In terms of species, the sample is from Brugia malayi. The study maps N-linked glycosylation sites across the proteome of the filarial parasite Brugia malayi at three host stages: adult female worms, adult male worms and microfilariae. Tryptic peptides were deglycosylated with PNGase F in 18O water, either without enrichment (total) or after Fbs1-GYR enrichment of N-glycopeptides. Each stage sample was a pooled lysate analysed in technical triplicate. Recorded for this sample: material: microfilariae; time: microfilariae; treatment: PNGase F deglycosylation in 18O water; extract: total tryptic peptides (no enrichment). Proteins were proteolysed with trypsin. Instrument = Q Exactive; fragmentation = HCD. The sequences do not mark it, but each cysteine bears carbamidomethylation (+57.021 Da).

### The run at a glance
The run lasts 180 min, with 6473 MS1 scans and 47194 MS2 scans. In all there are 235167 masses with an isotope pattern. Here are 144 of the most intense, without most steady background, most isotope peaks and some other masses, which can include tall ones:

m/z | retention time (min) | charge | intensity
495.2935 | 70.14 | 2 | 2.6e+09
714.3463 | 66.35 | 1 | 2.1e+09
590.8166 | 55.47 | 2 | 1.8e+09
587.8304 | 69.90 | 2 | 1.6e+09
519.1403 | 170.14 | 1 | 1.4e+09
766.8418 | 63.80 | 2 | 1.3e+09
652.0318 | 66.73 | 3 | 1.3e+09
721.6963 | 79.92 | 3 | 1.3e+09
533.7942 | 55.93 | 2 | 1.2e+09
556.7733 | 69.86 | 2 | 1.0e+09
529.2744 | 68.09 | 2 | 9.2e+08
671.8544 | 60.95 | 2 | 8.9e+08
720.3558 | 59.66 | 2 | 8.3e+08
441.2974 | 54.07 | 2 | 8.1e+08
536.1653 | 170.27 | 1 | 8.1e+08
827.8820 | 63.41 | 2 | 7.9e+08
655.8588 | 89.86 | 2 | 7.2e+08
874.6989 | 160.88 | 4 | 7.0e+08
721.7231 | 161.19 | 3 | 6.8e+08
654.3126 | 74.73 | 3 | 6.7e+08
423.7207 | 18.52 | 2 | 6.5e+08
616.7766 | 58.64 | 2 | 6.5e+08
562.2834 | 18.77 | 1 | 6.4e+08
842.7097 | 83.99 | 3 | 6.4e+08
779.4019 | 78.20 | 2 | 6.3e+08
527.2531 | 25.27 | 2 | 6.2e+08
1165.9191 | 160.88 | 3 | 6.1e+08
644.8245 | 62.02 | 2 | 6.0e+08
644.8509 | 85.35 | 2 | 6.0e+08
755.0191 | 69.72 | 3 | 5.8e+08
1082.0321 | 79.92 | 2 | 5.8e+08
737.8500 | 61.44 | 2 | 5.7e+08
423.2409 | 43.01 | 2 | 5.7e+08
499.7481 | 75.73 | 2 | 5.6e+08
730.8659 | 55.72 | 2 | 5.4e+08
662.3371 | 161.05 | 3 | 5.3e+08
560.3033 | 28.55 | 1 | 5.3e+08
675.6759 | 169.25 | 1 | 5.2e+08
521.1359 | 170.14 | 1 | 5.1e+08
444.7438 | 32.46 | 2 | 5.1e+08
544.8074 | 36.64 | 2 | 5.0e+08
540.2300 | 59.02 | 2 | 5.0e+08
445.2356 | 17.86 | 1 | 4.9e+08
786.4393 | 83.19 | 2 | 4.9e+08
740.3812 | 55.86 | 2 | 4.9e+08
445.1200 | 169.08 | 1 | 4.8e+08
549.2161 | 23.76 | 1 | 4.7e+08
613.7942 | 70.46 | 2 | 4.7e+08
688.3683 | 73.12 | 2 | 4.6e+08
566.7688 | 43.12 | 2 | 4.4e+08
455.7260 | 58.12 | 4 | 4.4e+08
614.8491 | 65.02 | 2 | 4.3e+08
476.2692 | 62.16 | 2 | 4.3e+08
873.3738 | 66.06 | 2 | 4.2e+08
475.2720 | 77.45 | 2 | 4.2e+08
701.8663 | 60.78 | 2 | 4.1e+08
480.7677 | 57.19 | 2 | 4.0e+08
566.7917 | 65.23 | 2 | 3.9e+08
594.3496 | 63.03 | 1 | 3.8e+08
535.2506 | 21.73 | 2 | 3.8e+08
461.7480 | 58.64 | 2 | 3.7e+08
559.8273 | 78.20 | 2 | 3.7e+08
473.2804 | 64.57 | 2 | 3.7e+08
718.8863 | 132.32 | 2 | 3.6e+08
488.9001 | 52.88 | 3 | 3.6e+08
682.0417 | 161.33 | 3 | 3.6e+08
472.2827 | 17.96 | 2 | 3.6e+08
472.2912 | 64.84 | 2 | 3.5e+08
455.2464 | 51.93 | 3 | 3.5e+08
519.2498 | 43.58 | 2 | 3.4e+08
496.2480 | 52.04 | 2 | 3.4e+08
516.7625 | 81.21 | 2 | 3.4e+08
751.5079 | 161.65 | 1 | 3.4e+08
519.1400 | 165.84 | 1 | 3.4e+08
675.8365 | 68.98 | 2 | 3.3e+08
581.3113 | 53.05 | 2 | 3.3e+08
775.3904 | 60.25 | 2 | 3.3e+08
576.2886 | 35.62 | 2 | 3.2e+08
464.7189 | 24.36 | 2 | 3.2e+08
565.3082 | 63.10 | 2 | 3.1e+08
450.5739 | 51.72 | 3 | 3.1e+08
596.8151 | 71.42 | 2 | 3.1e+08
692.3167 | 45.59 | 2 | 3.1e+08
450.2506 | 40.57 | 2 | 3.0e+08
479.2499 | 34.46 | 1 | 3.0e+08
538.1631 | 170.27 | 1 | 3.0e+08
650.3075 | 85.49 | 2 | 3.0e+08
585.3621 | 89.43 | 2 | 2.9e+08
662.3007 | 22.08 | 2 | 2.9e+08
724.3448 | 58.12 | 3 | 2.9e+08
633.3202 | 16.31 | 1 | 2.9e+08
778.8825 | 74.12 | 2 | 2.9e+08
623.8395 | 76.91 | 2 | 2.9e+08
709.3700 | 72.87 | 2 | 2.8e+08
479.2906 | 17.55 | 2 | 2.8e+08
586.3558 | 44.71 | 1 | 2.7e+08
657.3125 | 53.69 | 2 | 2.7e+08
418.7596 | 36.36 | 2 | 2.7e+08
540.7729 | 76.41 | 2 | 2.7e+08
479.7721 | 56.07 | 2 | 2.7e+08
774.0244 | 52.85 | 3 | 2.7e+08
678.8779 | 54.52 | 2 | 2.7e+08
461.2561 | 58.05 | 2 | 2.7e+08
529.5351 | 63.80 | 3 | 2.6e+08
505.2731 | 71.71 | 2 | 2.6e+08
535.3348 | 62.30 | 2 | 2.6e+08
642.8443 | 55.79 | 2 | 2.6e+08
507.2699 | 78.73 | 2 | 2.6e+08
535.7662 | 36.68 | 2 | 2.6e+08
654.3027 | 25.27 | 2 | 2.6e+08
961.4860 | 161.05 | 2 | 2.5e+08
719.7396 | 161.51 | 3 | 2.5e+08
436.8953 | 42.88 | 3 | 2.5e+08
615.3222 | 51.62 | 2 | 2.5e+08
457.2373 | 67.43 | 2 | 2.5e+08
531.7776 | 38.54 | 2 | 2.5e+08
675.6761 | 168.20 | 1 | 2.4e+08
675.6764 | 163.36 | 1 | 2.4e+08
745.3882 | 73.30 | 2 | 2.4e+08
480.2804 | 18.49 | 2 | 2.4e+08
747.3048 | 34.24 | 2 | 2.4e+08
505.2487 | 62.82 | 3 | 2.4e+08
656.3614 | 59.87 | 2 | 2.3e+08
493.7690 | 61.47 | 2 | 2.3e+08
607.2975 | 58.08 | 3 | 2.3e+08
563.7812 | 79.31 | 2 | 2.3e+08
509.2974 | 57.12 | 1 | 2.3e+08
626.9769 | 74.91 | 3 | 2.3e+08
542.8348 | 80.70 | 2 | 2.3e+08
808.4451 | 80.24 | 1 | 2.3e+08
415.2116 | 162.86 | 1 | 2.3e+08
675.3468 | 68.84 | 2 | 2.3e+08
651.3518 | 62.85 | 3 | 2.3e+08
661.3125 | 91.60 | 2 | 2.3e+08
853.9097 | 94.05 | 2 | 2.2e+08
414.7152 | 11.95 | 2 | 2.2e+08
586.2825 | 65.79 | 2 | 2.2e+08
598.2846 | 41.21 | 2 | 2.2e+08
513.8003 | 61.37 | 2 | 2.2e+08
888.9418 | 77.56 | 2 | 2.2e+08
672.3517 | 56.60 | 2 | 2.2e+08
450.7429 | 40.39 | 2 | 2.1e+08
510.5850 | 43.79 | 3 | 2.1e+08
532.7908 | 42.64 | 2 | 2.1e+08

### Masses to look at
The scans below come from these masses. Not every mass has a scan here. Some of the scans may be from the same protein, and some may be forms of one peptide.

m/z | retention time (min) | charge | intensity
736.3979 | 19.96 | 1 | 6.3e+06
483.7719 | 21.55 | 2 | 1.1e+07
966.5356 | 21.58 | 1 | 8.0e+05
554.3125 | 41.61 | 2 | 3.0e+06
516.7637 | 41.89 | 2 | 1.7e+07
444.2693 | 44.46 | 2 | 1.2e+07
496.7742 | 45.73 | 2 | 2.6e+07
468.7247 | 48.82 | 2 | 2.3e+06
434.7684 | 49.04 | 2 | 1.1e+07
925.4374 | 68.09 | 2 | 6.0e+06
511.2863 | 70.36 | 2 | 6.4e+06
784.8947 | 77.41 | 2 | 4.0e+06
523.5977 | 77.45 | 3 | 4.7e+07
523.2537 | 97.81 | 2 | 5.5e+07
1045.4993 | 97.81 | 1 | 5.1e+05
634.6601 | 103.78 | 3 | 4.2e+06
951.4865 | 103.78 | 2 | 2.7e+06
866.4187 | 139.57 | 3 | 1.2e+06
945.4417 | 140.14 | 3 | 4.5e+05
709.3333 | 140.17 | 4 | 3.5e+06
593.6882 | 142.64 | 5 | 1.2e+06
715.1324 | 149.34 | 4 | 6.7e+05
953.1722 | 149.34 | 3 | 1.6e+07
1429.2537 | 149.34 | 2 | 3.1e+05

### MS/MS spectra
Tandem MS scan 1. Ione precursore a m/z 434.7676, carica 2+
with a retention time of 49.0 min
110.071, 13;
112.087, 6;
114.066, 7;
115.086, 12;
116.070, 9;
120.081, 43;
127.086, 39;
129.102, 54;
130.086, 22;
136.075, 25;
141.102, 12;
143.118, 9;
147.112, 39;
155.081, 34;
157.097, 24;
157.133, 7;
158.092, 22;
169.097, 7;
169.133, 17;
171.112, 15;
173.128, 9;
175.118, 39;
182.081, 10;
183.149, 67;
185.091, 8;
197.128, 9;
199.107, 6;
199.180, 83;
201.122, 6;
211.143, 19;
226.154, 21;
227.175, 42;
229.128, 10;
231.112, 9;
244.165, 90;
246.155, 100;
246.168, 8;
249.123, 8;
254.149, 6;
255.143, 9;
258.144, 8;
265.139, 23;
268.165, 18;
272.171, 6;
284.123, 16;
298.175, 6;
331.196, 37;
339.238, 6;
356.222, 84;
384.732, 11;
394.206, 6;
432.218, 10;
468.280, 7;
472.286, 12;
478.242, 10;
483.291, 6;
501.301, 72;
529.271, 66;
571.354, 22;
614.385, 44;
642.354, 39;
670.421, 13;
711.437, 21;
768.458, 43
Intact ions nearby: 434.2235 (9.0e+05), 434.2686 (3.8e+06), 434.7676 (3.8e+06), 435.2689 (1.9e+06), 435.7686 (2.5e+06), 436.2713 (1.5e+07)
Assigned peaks:
175.118 y1 +R
246.155 y2 +A
432.218 y4 +AD
529.271 y5 +P
265.139 y5++
642.354 y6 +L
227.175 b2 +LI
158.092 y1-NH3
229.128 y2-NH3
199.180 a2
284.123 int(PAD)
112.087 imm(R-NH3)
Best match: LILPADAR
Probability: 0.90
Protein: 1-phosphatidylinositol-5-phosphate 4-kinase (bma-ppk-2, A0A0K0JP72)
Probable co-eluting peptide: VGPLGLSPK [z=2] - y1 147.112, b2 157.097, y2 244.165, b3 254.149, y3 331.196, y5 501.301, y6 614.385, y7 711.437, y8 768.458

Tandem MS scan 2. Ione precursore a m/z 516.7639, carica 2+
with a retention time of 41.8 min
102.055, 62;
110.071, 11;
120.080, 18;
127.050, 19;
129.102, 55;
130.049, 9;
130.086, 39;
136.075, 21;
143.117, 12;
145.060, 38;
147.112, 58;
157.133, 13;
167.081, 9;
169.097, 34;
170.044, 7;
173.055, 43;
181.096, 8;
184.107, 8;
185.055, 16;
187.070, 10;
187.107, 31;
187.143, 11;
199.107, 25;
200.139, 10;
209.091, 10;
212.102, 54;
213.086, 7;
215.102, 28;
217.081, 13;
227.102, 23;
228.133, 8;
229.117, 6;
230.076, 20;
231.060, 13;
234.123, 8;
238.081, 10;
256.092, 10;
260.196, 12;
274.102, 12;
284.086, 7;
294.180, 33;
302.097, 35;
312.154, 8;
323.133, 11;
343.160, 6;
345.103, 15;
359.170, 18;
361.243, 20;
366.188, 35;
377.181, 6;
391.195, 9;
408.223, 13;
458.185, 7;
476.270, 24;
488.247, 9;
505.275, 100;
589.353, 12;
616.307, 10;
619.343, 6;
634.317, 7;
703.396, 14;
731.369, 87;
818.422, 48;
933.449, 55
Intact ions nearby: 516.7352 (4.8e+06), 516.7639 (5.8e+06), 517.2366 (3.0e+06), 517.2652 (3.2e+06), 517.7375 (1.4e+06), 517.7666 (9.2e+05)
Assigned peaks:
147.112 y1 +K
260.196 y2 +I
361.243 y3 +T
476.270 y4 +D
589.353 y5 +I
703.396 y6 +N
818.422 y7 +D
933.449 y8 +D
215.102 b2 +VD
129.102 y1-H2O
130.086 y1-NH3
187.107 a2
343.160 int(DNI)
345.103 int(DDN)
458.185 int(DDNI)
Best match: VDDNIDTIK
Probability: 0.99
Protein: Adenylate kinase isoenzyme 1 (Bm14014, A0A0H5S4P3)

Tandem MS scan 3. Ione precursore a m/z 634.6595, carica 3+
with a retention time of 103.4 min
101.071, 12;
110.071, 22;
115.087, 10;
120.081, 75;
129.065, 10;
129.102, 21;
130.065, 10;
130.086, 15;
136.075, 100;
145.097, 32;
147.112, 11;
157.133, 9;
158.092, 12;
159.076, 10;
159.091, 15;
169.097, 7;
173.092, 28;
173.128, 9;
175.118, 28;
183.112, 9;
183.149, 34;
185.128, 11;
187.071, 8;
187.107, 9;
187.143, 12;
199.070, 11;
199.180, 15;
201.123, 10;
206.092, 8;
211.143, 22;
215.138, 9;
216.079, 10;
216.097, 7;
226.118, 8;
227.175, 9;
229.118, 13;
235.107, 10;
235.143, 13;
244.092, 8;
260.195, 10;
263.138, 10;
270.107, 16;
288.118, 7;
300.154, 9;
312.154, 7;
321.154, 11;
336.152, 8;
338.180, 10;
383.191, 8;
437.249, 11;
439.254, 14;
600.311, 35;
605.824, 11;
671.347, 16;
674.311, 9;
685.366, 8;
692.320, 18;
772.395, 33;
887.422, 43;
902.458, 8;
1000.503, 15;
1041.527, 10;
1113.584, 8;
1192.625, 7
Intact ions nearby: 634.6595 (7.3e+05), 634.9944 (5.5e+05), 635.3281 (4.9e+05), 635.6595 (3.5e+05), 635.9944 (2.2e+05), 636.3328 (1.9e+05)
Assigned peaks:
175.118 y1 +R
338.180 y2 +Y
437.249 y3 +V
600.311 y4 +Y
671.347 y5 +A
772.395 y6 +T
887.422 y7 +D
1000.503 y8 +I
1113.584 y9 +L
605.824 y10++ +P
173.092 b2 +TA
692.320 b7
902.458 b9 +PL
158.092 y1-NH3
321.154 y2-NH3
1192.625 y10-H2O
383.191 b4-H2O
674.311 b7-H2O
145.097 a2
101.071 int(AG-CO)
129.065 int(AG)
157.133 int(AL-CO)
159.076 int(DA-CO)
183.149 int(PL-CO)
185.128 int(AL)
187.071 int(DA)
199.180 int(LI-CO)
201.123 int(LD-CO)
211.143 int(PL)
227.175 int(LI)
229.118 int(LD)
235.107 int(AY)
235.143 int(YV-CO)
244.092 int(DAG)
263.138 int(YV)
270.107 int(DTA-H2O)
288.118 int(DTA)
300.154 int(ALD)
336.152 int(TAY)
439.254 int(PLID)
136.075 imm(Y)
Best match: TALDAGYPLIDTAYVYR
Probability: 0.98
Protein: Bm9132 (bma-exc-15, A0A0J9Y988)

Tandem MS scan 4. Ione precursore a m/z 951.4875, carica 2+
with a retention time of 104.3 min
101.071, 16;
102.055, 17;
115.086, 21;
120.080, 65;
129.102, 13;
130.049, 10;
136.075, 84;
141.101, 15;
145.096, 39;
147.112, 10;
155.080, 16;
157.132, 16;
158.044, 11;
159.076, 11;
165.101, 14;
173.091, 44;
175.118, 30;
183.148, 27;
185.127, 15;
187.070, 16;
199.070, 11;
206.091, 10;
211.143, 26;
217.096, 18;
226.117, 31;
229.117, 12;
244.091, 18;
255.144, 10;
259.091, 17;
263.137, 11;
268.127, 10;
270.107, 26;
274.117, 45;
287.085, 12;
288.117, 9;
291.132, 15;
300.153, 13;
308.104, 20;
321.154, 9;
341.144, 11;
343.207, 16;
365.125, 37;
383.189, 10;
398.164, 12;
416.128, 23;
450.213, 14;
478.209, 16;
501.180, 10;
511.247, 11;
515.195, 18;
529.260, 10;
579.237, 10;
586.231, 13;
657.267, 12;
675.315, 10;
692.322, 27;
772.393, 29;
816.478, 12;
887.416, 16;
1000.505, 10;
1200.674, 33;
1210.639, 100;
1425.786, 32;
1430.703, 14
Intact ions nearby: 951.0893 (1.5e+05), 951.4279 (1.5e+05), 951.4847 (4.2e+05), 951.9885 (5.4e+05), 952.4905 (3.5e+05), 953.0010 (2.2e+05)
Same neutral mass as scan 3, at another charge. Shared peaks include scan 3's b2, b7, y1, y6, y7 and y8.
Assigned peaks:
175.118 y1 +R
772.393 y6
887.416 y7 +D
1000.505 y8 +I
1210.639 y10 +PL
173.091 b2 +TA
529.260 b6
692.322 b7 +Y
321.154 y2-NH3
155.080 b2-H2O
383.189 b4-H2O
511.247 b6-H2O
145.096 a2
244.091 int(DAG)
270.107 int(DTA-H2O)
288.117 int(DTA)
300.153 int(ALD)
136.075 imm(Y)
Best match: TALDAGYPLIDTAYVYR
Probability: 0.99
Protein: Bm9132 (bma-exc-15, A0A0J9Y988)

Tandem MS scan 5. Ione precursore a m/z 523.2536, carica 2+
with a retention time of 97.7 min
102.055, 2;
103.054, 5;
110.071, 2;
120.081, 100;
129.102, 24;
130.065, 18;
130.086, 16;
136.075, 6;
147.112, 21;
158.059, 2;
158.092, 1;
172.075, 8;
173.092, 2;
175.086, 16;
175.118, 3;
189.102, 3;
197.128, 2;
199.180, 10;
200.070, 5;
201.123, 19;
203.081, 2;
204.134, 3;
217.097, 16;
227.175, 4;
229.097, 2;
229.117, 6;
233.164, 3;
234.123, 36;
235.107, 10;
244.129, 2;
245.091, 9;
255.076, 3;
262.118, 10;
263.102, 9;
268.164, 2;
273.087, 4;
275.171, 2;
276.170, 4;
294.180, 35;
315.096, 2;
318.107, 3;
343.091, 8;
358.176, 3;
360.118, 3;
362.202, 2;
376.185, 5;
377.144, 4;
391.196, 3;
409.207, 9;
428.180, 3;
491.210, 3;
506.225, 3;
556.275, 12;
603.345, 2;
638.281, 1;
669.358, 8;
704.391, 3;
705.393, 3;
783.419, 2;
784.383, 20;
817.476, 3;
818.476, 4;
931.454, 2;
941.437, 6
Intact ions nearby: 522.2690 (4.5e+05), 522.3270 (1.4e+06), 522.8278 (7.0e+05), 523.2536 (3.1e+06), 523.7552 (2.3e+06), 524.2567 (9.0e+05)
Assigned peaks:
147.112 y1 +K
294.180 y2 +F
409.207 y3 +D
556.275 y4 +F
669.358 y5 +I
784.383 y6 +D
931.454 y7 +F
262.118 b2 +NF
377.144 b3 +D
129.102 y1-H2O
130.086 y1-NH3
276.170 y2-H2O
391.196 y3-H2O
245.091 b2-NH3
360.118 b3-NH3
234.123 a2
201.123 int(DI-CO)
229.117 int(DI)
235.107 int(FD-CO)
263.102 int(FD)
376.185 int(FDI)
491.210 int(DIFD)
120.081 imm(F)
Best match: NFDIFDFK
Probability: 0.99
Protein: Bm9132 (bma-exc-15, A0A0J9Y988)

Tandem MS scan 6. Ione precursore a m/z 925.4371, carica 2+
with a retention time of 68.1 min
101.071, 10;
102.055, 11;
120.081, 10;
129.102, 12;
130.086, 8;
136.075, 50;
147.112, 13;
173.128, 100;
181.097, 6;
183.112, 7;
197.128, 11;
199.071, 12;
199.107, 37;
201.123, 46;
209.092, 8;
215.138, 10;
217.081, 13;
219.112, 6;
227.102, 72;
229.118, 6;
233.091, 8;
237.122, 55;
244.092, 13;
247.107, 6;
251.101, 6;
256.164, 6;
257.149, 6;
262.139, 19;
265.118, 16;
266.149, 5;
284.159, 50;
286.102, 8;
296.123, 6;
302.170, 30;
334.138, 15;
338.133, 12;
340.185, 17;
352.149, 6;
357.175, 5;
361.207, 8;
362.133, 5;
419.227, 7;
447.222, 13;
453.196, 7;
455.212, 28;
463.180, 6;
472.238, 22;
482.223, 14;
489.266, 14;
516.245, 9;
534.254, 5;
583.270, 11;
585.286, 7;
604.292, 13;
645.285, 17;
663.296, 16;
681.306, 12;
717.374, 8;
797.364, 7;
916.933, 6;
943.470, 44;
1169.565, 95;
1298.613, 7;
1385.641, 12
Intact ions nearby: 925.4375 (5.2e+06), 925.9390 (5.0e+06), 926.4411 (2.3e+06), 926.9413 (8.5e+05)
Assigned peaks:
147.112 y1 +K
262.139 y2 +D
361.207 y3 +V
489.266 y4 +Q
604.292 y5 +D
717.374 y6 +L
943.470 y8 +PE
472.238 y8++
1169.565 y10 +PE
585.286 y10++
1298.613 y11 +E
1385.641 y12 +S
201.123 b2 +SL
302.170 b3 +T
681.306 b6 +YSE
129.102 y1-H2O
130.086 y1-NH3
183.112 b2-H2O
284.159 b3-H2O
447.222 b4-H2O
534.254 b5-H2O
663.296 b6-H2O
173.128 a2
197.128 int(LT-H2O)
199.071 int(SE-H2O)
199.107 int(EP-CO)
209.092 int(EP-H2O)
215.138 int(LT)
217.081 int(SE)
227.102 int(EP)
229.118 int(LD)
233.091 int(YS-H2O)
237.122 int(TY-CO)
244.092 int(DQ)
247.107 int(TY-H2O)
251.101 int(YS)
265.118 int(TY)
334.138 int(TYS-H2O)
340.185 int(PEL)
352.149 int(TYS)
357.175 int(LDQ)
453.196 int(EPEP)
455.212 int(PELD)
583.270 int(PELDQ)
101.071 imm(Q)
102.055 imm(E)
136.075 imm(Y)
Best match: SLTYSEPEPELDQVDK
Probability: 0.99
Protein: 1-phosphatidylinositol-5-phosphate 4-kinase (bma-ppk-2, A0A0K0JP72)

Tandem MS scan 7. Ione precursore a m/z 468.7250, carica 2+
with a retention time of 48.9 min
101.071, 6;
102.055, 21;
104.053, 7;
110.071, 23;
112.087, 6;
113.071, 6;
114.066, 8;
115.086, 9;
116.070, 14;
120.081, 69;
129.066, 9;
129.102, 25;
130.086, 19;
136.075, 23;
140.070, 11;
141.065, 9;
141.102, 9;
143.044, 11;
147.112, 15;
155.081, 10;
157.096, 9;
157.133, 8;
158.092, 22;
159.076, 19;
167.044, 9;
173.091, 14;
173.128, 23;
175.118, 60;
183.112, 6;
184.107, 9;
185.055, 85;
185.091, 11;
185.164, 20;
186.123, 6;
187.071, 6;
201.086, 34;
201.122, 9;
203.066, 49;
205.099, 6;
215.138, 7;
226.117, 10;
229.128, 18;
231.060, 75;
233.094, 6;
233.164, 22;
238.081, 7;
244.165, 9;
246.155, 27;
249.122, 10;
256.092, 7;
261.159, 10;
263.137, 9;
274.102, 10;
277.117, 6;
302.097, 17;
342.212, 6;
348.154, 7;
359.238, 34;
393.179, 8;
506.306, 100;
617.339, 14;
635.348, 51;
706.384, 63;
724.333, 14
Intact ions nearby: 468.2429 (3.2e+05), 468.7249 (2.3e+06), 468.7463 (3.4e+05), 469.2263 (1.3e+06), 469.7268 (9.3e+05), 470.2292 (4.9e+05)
Assigned peaks:
175.118 y1 +R
246.155 y2 +A
359.238 y3 +L
506.306 y4 +F
635.348 y5 +E
706.384 y6 +A
231.060 b2 +DD
302.097 b3 +A
158.092 y1-NH3
229.128 y2-NH3
342.212 y3-NH3
617.339 y5-H2O
203.066 a2
274.102 a3
159.076 int(DA-CO)
173.091 int(AE-CO)
187.071 int(DA)
201.086 int(AE)
233.164 int(FL-CO)
249.122 int(EF-CO)
261.159 int(FL)
277.117 int(EF)
348.154 int(AEF)
102.055 imm(E)
112.087 imm(R-NH3)
120.081 imm(F)
Best match: DDAEFLAR
Probability: 0.99
Protein: 1-phosphatidylinositol-5-phosphate 4-kinase (bma-ppk-2, A0A0K0JP72)

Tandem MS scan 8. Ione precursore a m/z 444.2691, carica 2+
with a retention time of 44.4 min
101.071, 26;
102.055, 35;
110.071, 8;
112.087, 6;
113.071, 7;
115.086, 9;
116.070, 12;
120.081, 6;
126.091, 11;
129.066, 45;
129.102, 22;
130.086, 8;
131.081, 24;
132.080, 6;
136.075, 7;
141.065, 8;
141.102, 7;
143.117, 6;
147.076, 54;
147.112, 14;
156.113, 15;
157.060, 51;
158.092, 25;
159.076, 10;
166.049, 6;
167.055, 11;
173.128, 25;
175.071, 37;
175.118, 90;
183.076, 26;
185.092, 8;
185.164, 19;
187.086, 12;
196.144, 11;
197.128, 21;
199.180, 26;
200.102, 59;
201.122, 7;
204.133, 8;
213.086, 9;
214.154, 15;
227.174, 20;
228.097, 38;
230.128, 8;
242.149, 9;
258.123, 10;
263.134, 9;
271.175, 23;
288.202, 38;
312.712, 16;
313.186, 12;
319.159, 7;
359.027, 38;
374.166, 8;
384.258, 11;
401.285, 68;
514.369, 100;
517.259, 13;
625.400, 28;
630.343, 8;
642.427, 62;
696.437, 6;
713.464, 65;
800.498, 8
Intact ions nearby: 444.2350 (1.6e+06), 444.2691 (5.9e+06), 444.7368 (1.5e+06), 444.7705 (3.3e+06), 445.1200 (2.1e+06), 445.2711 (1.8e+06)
Assigned peaks:
175.118 y1 +R
288.202 y2 +L
401.285 y3 +L
514.369 y4 +I
642.427 y5 +Q
713.464 y6 +A
800.498 y7 +S
175.071 b2 +SS
374.166 b4 +AQ
158.092 y1-NH3
271.175 y2-NH3
384.258 y3-NH3
625.400 y5-NH3
696.437 y6-NH3
157.060 b2-H2O
228.097 b3-H2O
147.076 a2
131.081 int(SA-CO)
141.065 int(SA-H2O)
159.076 int(SA)
199.180 int(IL-CO)
200.102 int(AQ)
214.154 int(QI-CO)
227.174 int(IL)
242.149 int(QI)
313.186 int(AQI)
101.071 imm(Q)
112.087 imm(R-NH3)
Best match: SSAQILLR
Probability: 0.99
Protein: Bm9132 (bma-exc-15, A0A0J9Y988)

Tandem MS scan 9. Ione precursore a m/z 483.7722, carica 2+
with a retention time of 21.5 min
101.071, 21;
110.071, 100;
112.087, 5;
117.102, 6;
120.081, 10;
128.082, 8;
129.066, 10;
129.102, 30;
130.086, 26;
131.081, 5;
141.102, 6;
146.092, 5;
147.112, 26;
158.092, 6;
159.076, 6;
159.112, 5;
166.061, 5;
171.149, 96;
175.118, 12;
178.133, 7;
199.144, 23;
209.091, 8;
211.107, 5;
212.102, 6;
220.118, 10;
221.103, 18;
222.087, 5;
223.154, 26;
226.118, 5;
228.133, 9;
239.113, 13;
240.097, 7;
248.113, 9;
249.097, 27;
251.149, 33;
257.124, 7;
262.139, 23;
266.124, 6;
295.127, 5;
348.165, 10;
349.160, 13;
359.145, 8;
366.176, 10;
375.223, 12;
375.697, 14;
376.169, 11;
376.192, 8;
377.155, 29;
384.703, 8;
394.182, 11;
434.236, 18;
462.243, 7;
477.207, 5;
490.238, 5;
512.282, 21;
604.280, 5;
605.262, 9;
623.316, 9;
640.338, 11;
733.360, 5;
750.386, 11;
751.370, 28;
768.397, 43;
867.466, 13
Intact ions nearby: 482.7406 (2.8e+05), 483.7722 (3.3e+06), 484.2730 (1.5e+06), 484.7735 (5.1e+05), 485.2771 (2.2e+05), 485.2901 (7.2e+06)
Assigned peaks:
147.112 y1 +K
262.139 y2 +D
375.223 y3 +L
512.282 y4 +H
640.338 y5 +Q
768.397 y6 +Q
384.703 y6++
867.466 y7 +V
434.236 y7++
199.144 b2 +VV
129.102 y1-H2O
130.086 y1-NH3
623.316 y5-NH3
750.386 y6-H2O
751.370 y6-NH3
375.697 y6-H2O++
376.192 y6-NH3++
171.149 a2
223.154 int(HL-CO)
228.133 int(VQ)
251.149 int(HL)
257.124 int(QQ)
266.124 int(QH)
366.176 int(HLD)
394.182 int(QQH)
101.071 imm(Q)
110.071 imm(H)
Best match: VVQQHLDK
Probability: 0.99
Protein: Adenylate kinase isoenzyme 1 (Bm14014, A0A0H5S4P3)

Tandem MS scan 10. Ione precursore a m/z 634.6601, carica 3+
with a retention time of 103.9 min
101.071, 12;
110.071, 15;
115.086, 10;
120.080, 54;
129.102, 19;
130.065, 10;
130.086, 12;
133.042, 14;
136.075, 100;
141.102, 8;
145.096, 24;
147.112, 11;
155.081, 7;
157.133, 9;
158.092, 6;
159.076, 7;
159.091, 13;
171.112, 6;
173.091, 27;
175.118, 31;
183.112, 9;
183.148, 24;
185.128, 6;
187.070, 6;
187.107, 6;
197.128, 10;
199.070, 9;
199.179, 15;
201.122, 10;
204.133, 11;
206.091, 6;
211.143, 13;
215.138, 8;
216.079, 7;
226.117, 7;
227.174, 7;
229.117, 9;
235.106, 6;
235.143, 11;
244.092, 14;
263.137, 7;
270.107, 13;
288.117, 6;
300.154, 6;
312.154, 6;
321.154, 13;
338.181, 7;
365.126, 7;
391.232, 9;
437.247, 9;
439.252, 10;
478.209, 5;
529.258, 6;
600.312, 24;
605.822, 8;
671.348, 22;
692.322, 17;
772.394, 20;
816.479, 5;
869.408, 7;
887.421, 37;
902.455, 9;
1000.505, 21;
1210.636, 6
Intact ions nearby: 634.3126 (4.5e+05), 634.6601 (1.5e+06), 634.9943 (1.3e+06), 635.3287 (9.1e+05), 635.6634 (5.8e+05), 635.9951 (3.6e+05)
The same precursor as scan 3. Shared peaks include that scan's y2, y3, y4, y5, y6, y7, y8 and y10++.
Assigned peaks:
175.118 y1 +R
338.181 y2 +Y
437.247 y3 +V
600.312 y4 +Y
671.348 y5 +A
772.394 y6 +T
887.421 y7 +D
1000.505 y8 +I
1210.636 y10 +PL
605.822 y10++
173.091 b2 +TA
529.258 b6
692.322 b7 +Y
902.455 b9 +PL
158.092 y1-NH3
321.154 y2-NH3
869.408 y7-H2O
155.081 b2-H2O
145.096 a2
157.133 int(AL-CO)
159.076 int(DA-CO)
183.148 int(PL-CO)
185.128 int(AL)
187.070 int(DA)
199.179 int(LI-CO)
201.122 int(LD-CO)
211.143 int(PL)
227.174 int(LI)
229.117 int(LD)
235.106 int(AY)
235.143 int(YV-CO)
244.092 int(DAG)
263.137 int(YV)
270.107 int(DTA-H2O)
288.117 int(DTA)
300.154 int(ALD)
439.252 int(PLID)
136.075 imm(Y)
Best match: TALDAGYPLIDTAYVYR
Probability: 0.98
Protein: Bm9132 (bma-exc-15, A0A0J9Y988)

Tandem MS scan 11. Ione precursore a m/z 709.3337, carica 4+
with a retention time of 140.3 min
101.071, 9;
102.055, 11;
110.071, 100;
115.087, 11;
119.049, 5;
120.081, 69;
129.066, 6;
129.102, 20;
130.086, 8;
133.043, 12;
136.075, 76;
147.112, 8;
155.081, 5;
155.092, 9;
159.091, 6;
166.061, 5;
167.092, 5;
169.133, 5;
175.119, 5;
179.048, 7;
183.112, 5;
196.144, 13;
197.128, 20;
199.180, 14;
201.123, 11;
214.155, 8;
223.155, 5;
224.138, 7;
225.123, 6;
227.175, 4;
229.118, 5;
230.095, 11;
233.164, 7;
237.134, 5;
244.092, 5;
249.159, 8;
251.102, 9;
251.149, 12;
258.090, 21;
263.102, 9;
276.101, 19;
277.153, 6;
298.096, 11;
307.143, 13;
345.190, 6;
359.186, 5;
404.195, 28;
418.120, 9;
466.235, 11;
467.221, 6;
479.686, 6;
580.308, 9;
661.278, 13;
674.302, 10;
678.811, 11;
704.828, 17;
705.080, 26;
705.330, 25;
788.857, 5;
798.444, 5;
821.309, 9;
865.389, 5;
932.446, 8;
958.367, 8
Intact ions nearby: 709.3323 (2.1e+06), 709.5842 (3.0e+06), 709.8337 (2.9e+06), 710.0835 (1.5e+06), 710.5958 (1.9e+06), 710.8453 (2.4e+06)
Assigned peaks:
147.112 y1 +K
307.143 y2 +C
404.195 y3 +P
661.278 y5 +PC
821.309 y6 +C
958.367 y7 +H
479.686 y7++
674.302 y10++ +YLI
129.102 y1-H2O
130.086 y1-NH3
224.138 b2-H2O
225.123 b2-NH3
467.221 b4-H2O
580.308 b5-H2O
359.186 b6-H2O++
932.446 b8-NH3
466.235 b8-H2O++
678.811 b11-H2O++
101.071 a1
214.155 a2
704.828 precursor-H2O++++
705.080 precursor-NH3++++
199.180 int(LI-CO)
201.123 int(DL-CO)
223.155 int(LH-CO)
227.175 int(LI)
229.118 int(DL)
230.095 int(CP-CO)
237.134 int(HV)
244.092 int(EN)
249.159 int(LY-CO)
251.149 int(LH)
258.090 int(CP)
263.102 int(FD)
277.153 int(LY)
298.096 int(HC)
418.120 int(CPC)
102.055 imm(E)
110.071 imm(H)
120.081 imm(F)
133.043 imm(C(cam))
136.075 imm(Y)
705.330 precursor-NH3++++ isotope
Best match: QLENLHVDYFDLYLIHCPCPCK
Probability: 0.90
Protein: Bm9132 (bma-exc-15, A0A0J9Y988)

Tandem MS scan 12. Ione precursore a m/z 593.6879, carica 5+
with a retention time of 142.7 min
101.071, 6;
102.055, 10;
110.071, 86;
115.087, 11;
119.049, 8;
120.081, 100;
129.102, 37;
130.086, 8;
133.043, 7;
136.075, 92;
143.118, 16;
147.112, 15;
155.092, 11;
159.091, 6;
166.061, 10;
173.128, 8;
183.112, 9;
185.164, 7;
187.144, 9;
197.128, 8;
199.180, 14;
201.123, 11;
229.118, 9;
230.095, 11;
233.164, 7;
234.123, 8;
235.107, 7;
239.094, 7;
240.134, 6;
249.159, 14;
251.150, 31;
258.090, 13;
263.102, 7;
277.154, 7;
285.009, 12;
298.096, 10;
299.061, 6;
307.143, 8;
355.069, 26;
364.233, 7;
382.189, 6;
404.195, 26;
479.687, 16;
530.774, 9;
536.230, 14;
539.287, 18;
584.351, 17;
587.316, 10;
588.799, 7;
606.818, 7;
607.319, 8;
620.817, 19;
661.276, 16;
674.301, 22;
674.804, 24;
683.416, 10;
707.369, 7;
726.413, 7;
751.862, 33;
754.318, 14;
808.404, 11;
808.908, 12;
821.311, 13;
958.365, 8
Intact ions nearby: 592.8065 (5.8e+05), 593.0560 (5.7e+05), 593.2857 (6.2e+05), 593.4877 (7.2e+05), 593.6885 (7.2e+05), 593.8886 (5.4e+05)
Assigned peaks:
147.112 y1 +K
307.143 y2 +C
404.195 y3 +P
661.276 y5 +PC
821.311 y6 +C
958.365 y7 +H
479.687 y7++
536.230 y8++ +I
674.301 y10++ +YL
726.413 b6
539.287 b9++ +HVD
620.817 b10++ +Y
751.862 b12++ +FD
808.404 b13++ +L
129.102 y1-H2O
130.086 y1-NH3
240.134 b2-NH3
120.081 b2-H2O++
530.774 b9-NH3++
201.123 int(DL-CO)
229.118 int(DL)
230.095 int(CP-CO)
235.107 int(FD-CO)
249.159 int(LY-CO)
251.150 int(LH)
258.090 int(CP)
263.102 int(FD)
277.154 int(LY)
298.096 int(HC)
364.233 int(LIH)
101.071 imm(Q)
102.055 imm(E)
110.071 imm(H)
133.043 imm(C(cam))
136.075 imm(Y)
674.804 y10++ isotope
808.908 b13++ isotope
Best match: KQLENLHVDYFDLYLIHCPCPCK at M+2
Probability: 0.99
Protein: Bm9132 (bma-exc-15, A0A0J9Y988)

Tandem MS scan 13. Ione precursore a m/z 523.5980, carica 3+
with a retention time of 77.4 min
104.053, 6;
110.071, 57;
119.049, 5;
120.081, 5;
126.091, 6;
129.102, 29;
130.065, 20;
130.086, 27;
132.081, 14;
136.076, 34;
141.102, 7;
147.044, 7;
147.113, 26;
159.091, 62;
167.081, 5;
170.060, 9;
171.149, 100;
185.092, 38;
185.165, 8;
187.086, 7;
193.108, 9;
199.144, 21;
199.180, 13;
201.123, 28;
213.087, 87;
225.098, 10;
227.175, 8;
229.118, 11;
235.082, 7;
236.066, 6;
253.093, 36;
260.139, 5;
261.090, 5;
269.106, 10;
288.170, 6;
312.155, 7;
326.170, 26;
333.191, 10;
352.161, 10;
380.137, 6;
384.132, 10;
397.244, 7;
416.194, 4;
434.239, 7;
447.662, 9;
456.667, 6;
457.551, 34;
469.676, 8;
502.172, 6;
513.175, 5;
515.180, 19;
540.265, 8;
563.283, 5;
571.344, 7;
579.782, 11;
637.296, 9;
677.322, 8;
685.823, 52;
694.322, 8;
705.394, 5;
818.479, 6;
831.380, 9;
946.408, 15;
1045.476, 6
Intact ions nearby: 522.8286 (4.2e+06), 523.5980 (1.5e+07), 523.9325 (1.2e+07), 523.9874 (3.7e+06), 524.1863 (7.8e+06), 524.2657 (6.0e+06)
Assigned peaks:
147.113 y1 +K
333.191 y2 +W
434.239 y3 +T
563.283 y4 +E
694.322 y5 +M
831.380 y6 +H
416.194 y6++
946.408 y7 +D
1045.476 y8 +V
579.782 y9++ +L
637.296 y10++ +D
685.823 y11++ +P
457.551 y11+++
199.144 b2 +VV
129.102 y1-H2O
130.086 y1-NH3
171.149 a2
185.092 int(PD-CO)
201.123 int(DL-CO)
213.087 int(PD)
225.098 int(DH-CO)
229.118 int(DL)
253.093 int(DH)
261.090 int(ME)
269.106 int(HM)
312.155 int(VPD)
326.170 int(PDL)
352.161 int(VDH)
384.132 int(DHM)
513.175 int(DHME)
540.265 int(PDLVD)
677.322 int(PDLVDH)
104.053 imm(M)
110.071 imm(H)
159.091 imm(W)
Best match: VVPDLVDHMETWK
Probability: 0.99
Protein: Bm9132 (bma-exc-15, A0A0J9Y988)

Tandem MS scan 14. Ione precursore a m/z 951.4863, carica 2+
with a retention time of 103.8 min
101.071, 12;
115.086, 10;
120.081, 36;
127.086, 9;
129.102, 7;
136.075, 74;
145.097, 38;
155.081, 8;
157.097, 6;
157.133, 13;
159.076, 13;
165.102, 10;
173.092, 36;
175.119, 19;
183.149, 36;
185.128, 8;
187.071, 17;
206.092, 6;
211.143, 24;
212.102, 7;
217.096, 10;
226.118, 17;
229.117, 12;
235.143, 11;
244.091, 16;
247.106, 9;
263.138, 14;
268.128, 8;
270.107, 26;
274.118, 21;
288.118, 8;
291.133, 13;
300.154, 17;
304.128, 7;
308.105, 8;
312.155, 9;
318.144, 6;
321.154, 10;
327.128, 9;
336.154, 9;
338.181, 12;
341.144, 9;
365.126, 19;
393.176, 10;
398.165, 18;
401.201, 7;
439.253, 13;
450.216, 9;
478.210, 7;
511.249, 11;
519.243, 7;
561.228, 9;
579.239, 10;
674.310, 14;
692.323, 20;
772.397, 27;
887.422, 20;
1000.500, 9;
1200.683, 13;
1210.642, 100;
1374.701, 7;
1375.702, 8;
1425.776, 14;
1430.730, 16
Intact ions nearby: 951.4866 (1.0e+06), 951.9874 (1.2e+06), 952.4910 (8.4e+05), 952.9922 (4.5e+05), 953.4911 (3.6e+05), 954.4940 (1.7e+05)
Same neutral mass as scan 10, in a different charge state and at about the same time. Recurring here: that scan's b2, b7, y1, y2, y6, y7, y8 and y10.
Assigned peaks:
175.119 y1 +R
338.181 y2 +Y
772.397 y6
887.422 y7 +D
1000.500 y8 +I
1210.642 y10 +PL
1430.730 y12 +GY
173.092 b2 +TA
401.201 b4 +LD
692.323 b7 +AGY
321.154 y2-NH3
155.081 b2-H2O
511.249 b6-H2O
674.310 b7-H2O
145.097 a2
157.133 int(AL-CO)
159.076 int(DA-CO)
183.149 int(PL-CO)
185.128 int(AL)
187.071 int(DA)
211.143 int(PL)
229.117 int(LD)
235.143 int(YV-CO)
244.091 int(DAG)
263.138 int(YV)
270.107 int(DTA-H2O)
288.118 int(DTA)
300.154 int(ALD)
318.144 int(GYP)
336.154 int(TAY)
439.253 int(PLID)
136.075 imm(Y)
Best match: TALDAGYPLIDTAYVYR
Probability: 0.99
Protein: Bm9132 (bma-exc-15, A0A0J9Y988)

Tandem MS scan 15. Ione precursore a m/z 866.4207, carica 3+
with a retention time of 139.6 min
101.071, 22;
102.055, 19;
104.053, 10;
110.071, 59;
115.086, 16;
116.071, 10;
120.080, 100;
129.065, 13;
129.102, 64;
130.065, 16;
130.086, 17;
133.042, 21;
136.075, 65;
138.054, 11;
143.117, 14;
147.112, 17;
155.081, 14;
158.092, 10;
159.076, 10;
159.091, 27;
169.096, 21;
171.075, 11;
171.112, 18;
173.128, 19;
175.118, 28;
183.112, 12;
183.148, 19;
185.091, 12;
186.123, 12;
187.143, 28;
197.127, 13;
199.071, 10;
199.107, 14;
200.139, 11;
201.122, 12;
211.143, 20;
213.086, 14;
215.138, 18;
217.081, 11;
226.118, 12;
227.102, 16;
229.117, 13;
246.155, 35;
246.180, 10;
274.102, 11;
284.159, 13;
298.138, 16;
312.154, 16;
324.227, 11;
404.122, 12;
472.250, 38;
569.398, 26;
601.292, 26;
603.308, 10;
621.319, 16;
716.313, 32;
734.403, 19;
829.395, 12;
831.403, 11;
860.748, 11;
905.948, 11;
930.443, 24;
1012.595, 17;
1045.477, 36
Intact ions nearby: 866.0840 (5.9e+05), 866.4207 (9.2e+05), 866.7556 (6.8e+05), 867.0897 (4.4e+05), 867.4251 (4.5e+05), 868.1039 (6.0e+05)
Assigned peaks: none
Best match: not identified

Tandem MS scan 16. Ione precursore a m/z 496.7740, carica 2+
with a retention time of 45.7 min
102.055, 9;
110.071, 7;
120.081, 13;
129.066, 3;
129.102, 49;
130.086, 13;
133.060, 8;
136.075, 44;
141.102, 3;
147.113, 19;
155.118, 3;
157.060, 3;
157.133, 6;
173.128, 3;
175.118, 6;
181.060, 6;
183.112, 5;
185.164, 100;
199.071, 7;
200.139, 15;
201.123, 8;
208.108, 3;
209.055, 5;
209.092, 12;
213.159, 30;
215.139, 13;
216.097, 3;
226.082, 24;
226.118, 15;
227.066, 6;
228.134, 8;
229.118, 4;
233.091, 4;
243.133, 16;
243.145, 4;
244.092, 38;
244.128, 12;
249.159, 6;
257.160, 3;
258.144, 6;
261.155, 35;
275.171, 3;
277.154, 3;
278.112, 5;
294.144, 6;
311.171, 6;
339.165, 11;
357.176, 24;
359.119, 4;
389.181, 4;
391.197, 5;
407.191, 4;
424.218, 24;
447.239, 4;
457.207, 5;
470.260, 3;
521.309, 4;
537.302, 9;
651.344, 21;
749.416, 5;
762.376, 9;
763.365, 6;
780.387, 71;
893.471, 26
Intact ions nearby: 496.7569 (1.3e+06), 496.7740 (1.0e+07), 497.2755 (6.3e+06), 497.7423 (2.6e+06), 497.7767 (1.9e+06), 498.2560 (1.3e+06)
Assigned peaks:
147.113 y1 +K
261.155 y2 +N
424.218 y3 +Y
537.302 y4 +L
651.344 y5 +N
780.387 y6 +E
893.471 y7 +L
447.239 y7++
213.159 b2 +VL
129.102 y1-H2O
130.086 y1-NH3
243.145 y2-H2O
244.128 y2-NH3
407.191 y3-NH3
762.376 y6-H2O
763.365 y6-NH3
185.164 a2
200.139 int(NL-CO)
215.139 int(LE-CO)
216.097 int(EN-CO)
226.082 int(EN-H2O)
228.134 int(NL)
243.133 int(LE)
244.092 int(EN)
249.159 int(LY-CO)
277.154 int(LY)
278.112 int(YN)
339.165 int(LEN-H2O)
357.176 int(LEN)
391.197 int(NLY)
470.260 int(LENL)
102.055 imm(E)
136.075 imm(Y)
Best match: VLENLYNK
Probability: 0.99
Protein: Bm9132 (bma-exc-15, A0A0J9Y988)

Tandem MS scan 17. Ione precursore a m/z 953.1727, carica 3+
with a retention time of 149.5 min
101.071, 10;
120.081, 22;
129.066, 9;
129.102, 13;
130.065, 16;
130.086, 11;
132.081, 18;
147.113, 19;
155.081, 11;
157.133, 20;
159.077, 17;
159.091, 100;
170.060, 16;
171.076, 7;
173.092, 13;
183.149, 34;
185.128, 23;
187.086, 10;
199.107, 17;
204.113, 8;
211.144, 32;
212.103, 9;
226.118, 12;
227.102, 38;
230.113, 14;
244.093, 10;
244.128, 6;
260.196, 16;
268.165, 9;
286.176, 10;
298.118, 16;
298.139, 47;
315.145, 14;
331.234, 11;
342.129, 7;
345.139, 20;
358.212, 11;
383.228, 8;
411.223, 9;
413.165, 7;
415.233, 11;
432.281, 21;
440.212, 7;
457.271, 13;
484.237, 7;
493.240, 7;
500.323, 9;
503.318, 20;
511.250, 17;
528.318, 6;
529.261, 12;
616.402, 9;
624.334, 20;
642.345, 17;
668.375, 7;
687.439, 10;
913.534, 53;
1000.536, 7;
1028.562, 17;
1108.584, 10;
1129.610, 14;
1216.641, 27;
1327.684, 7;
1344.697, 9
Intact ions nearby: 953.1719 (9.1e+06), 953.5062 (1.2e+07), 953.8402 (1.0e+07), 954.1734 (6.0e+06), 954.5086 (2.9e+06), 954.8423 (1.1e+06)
Assigned peaks:
147.113 y1 +K
260.196 y2 +L
331.234 y3 +A
432.281 y4 +T
503.318 y5 +A
616.402 y6 +L
687.439 y7 +A
913.534 y9 +PE
457.271 y9++
1028.562 y10 +D
1129.610 y11 +T
1216.641 y12 +S
1344.697 y13 +Q
1108.584 y21++
185.128 b2 +LA
286.176 b3 +T
529.261 b6 +GAD
642.345 b7 +L
129.102 y1-H2O
130.086 y1-NH3
1327.684 y13-NH3
268.165 b3-H2O
511.250 b6-H2O
624.334 b7-H2O
157.133 a2
129.066 int(GA)
155.081 int(AT-H2O)
159.077 int(TG)
173.092 int(AT)
183.149 int(LP-CO)
199.107 int(PE-CO)
211.144 int(LP)
212.103 int(ATG-H2O)
226.118 int(ATA-H2O)
227.102 int(PE)
230.113 int(ATG)
244.093 int(GAD)
244.128 int(ATA)
298.139 int(PEA)
315.145 int(WQ)
342.129 int(DPE)
345.139 int(TGAD)
358.212 int(PLF)
411.223 int(PEAL)
413.165 int(DPEA)
415.233 int(PLFG)
528.318 int(PLFGL)
101.071 imm(Q)
120.081 imm(F)
159.091 imm(W)
Best match: LATGADLPLFGLGTWQSTDPEALATALK
Probability: 0.99
Protein: Bm9132 (bma-exc-15, A0A0J9Y988)

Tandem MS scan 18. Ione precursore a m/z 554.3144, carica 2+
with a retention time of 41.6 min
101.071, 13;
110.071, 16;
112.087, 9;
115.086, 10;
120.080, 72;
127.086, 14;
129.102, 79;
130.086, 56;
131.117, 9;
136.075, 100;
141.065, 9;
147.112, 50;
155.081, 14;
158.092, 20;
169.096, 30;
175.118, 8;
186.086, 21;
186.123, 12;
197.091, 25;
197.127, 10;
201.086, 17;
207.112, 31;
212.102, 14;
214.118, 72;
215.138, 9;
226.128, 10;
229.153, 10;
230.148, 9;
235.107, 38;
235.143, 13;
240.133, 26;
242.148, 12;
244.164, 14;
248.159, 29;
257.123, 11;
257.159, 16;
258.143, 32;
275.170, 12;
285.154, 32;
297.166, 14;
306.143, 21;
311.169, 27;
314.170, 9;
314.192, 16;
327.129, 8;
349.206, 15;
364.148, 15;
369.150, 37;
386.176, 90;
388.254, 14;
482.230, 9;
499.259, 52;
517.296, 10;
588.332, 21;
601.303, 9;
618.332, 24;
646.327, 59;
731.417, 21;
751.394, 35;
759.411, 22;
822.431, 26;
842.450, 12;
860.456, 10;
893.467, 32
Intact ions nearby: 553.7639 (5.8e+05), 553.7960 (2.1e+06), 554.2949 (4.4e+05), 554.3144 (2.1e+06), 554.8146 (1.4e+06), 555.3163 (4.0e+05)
Assigned peaks:
147.112 y1 +K
248.159 y2 +T
349.206 y3 +T
386.176 b3 +RND
499.259 b4 +I
646.327 b5 +F
759.411 b6 +I
860.456 b7 +T
129.102 y1-H2O
130.086 y1-NH3
230.148 y2-H2O
369.150 b3-NH3
482.230 b4-NH3
842.450 b7-H2O
618.332 a5
731.417 a6
112.087 imm(R-NH3)
120.080 imm(F)
Best match: RNDIFITTK
Probability: 0.90
Protein: Bm9132 (bma-exc-15, A0A0J9Y988)
Probable co-eluting peptide: VNAAYAELQK [z=2] - b2 214.118, y2 275.170, b3 285.154, y3 388.254, y4 517.296, y5 588.332, y6 751.394, y7 822.431, y8 893.467

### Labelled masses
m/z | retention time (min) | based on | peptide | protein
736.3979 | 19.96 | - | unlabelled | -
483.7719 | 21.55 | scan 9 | VVQQHLDK | Adenylate kinase isoenzyme 1 (A0A0H5S4P3)
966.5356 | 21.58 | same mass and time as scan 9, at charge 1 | VVQQHLDK | Adenylate kinase isoenzyme 1 (A0A0H5S4P3)
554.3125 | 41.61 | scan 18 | RNDIFITTK | bma-exc-15
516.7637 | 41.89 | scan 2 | VDDNIDTIK | Adenylate kinase isoenzyme 1 (A0A0H5S4P3)
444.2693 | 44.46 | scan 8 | SSAQILLR | bma-exc-15
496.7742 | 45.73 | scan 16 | VLENLYNK | bma-exc-15
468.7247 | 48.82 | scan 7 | DDAEFLAR | bma-ppk-2
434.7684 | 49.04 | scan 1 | LILPADAR | bma-ppk-2
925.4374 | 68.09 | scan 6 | SLTYSEPEPELDQVDK | bma-ppk-2
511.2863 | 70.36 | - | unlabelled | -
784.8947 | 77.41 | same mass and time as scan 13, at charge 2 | VVPDLVDHMETWK | bma-exc-15
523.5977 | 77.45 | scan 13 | VVPDLVDHMETWK | bma-exc-15
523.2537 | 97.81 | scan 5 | NFDIFDFK | bma-exc-15
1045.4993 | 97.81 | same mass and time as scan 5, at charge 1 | NFDIFDFK | bma-exc-15
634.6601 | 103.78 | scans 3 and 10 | TALDAGYPLIDTAYVYR | bma-exc-15
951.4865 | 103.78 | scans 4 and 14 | TALDAGYPLIDTAYVYR | bma-exc-15
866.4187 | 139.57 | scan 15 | unlabelled | -
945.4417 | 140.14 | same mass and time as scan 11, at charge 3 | QLENLHVDYFDLYLIHCPCPCK | bma-exc-15
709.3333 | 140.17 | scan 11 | QLENLHVDYFDLYLIHCPCPCK | bma-exc-15
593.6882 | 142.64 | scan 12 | KQLENLHVDYFDLYLIHCPCPCK at M+2 | bma-exc-15
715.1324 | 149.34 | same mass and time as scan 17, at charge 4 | LATGADLPLFGLGTWQSTDPEALATALK | bma-exc-15
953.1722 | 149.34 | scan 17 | LATGADLPLFGLGTWQSTDPEALATALK | bma-exc-15
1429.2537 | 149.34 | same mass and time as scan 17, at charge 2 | LATGADLPLFGLGTWQSTDPEALATALK | bma-exc-15

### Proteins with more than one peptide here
- Scans 1, 6 and 7: 3 peptides of 1-phosphatidylinositol-5-phosphate 4-kinase (bma-ppk-2, A0A0K0JP72). These scans cover residues 110-125, 241-248 and 257-264 of its 412 residues.
- Scans 2 and 9: 2 peptides of Adenylate kinase isoenzyme 1 (Bm14014, A0A0H5S4P3). These scans cover residues 151-159 and 197-204 of its 207 residues.
- Scans 3, 4, 5, 8, 10, 11, 12, 13, 14, 16, 17 and 18: 9 peptides of Bm9132 (bma-exc-15, A0A0J9Y988). These scans cover residues 50-94, 114-122, 139-161, 180-200, 295-302 and 324-331 of its 378 residues.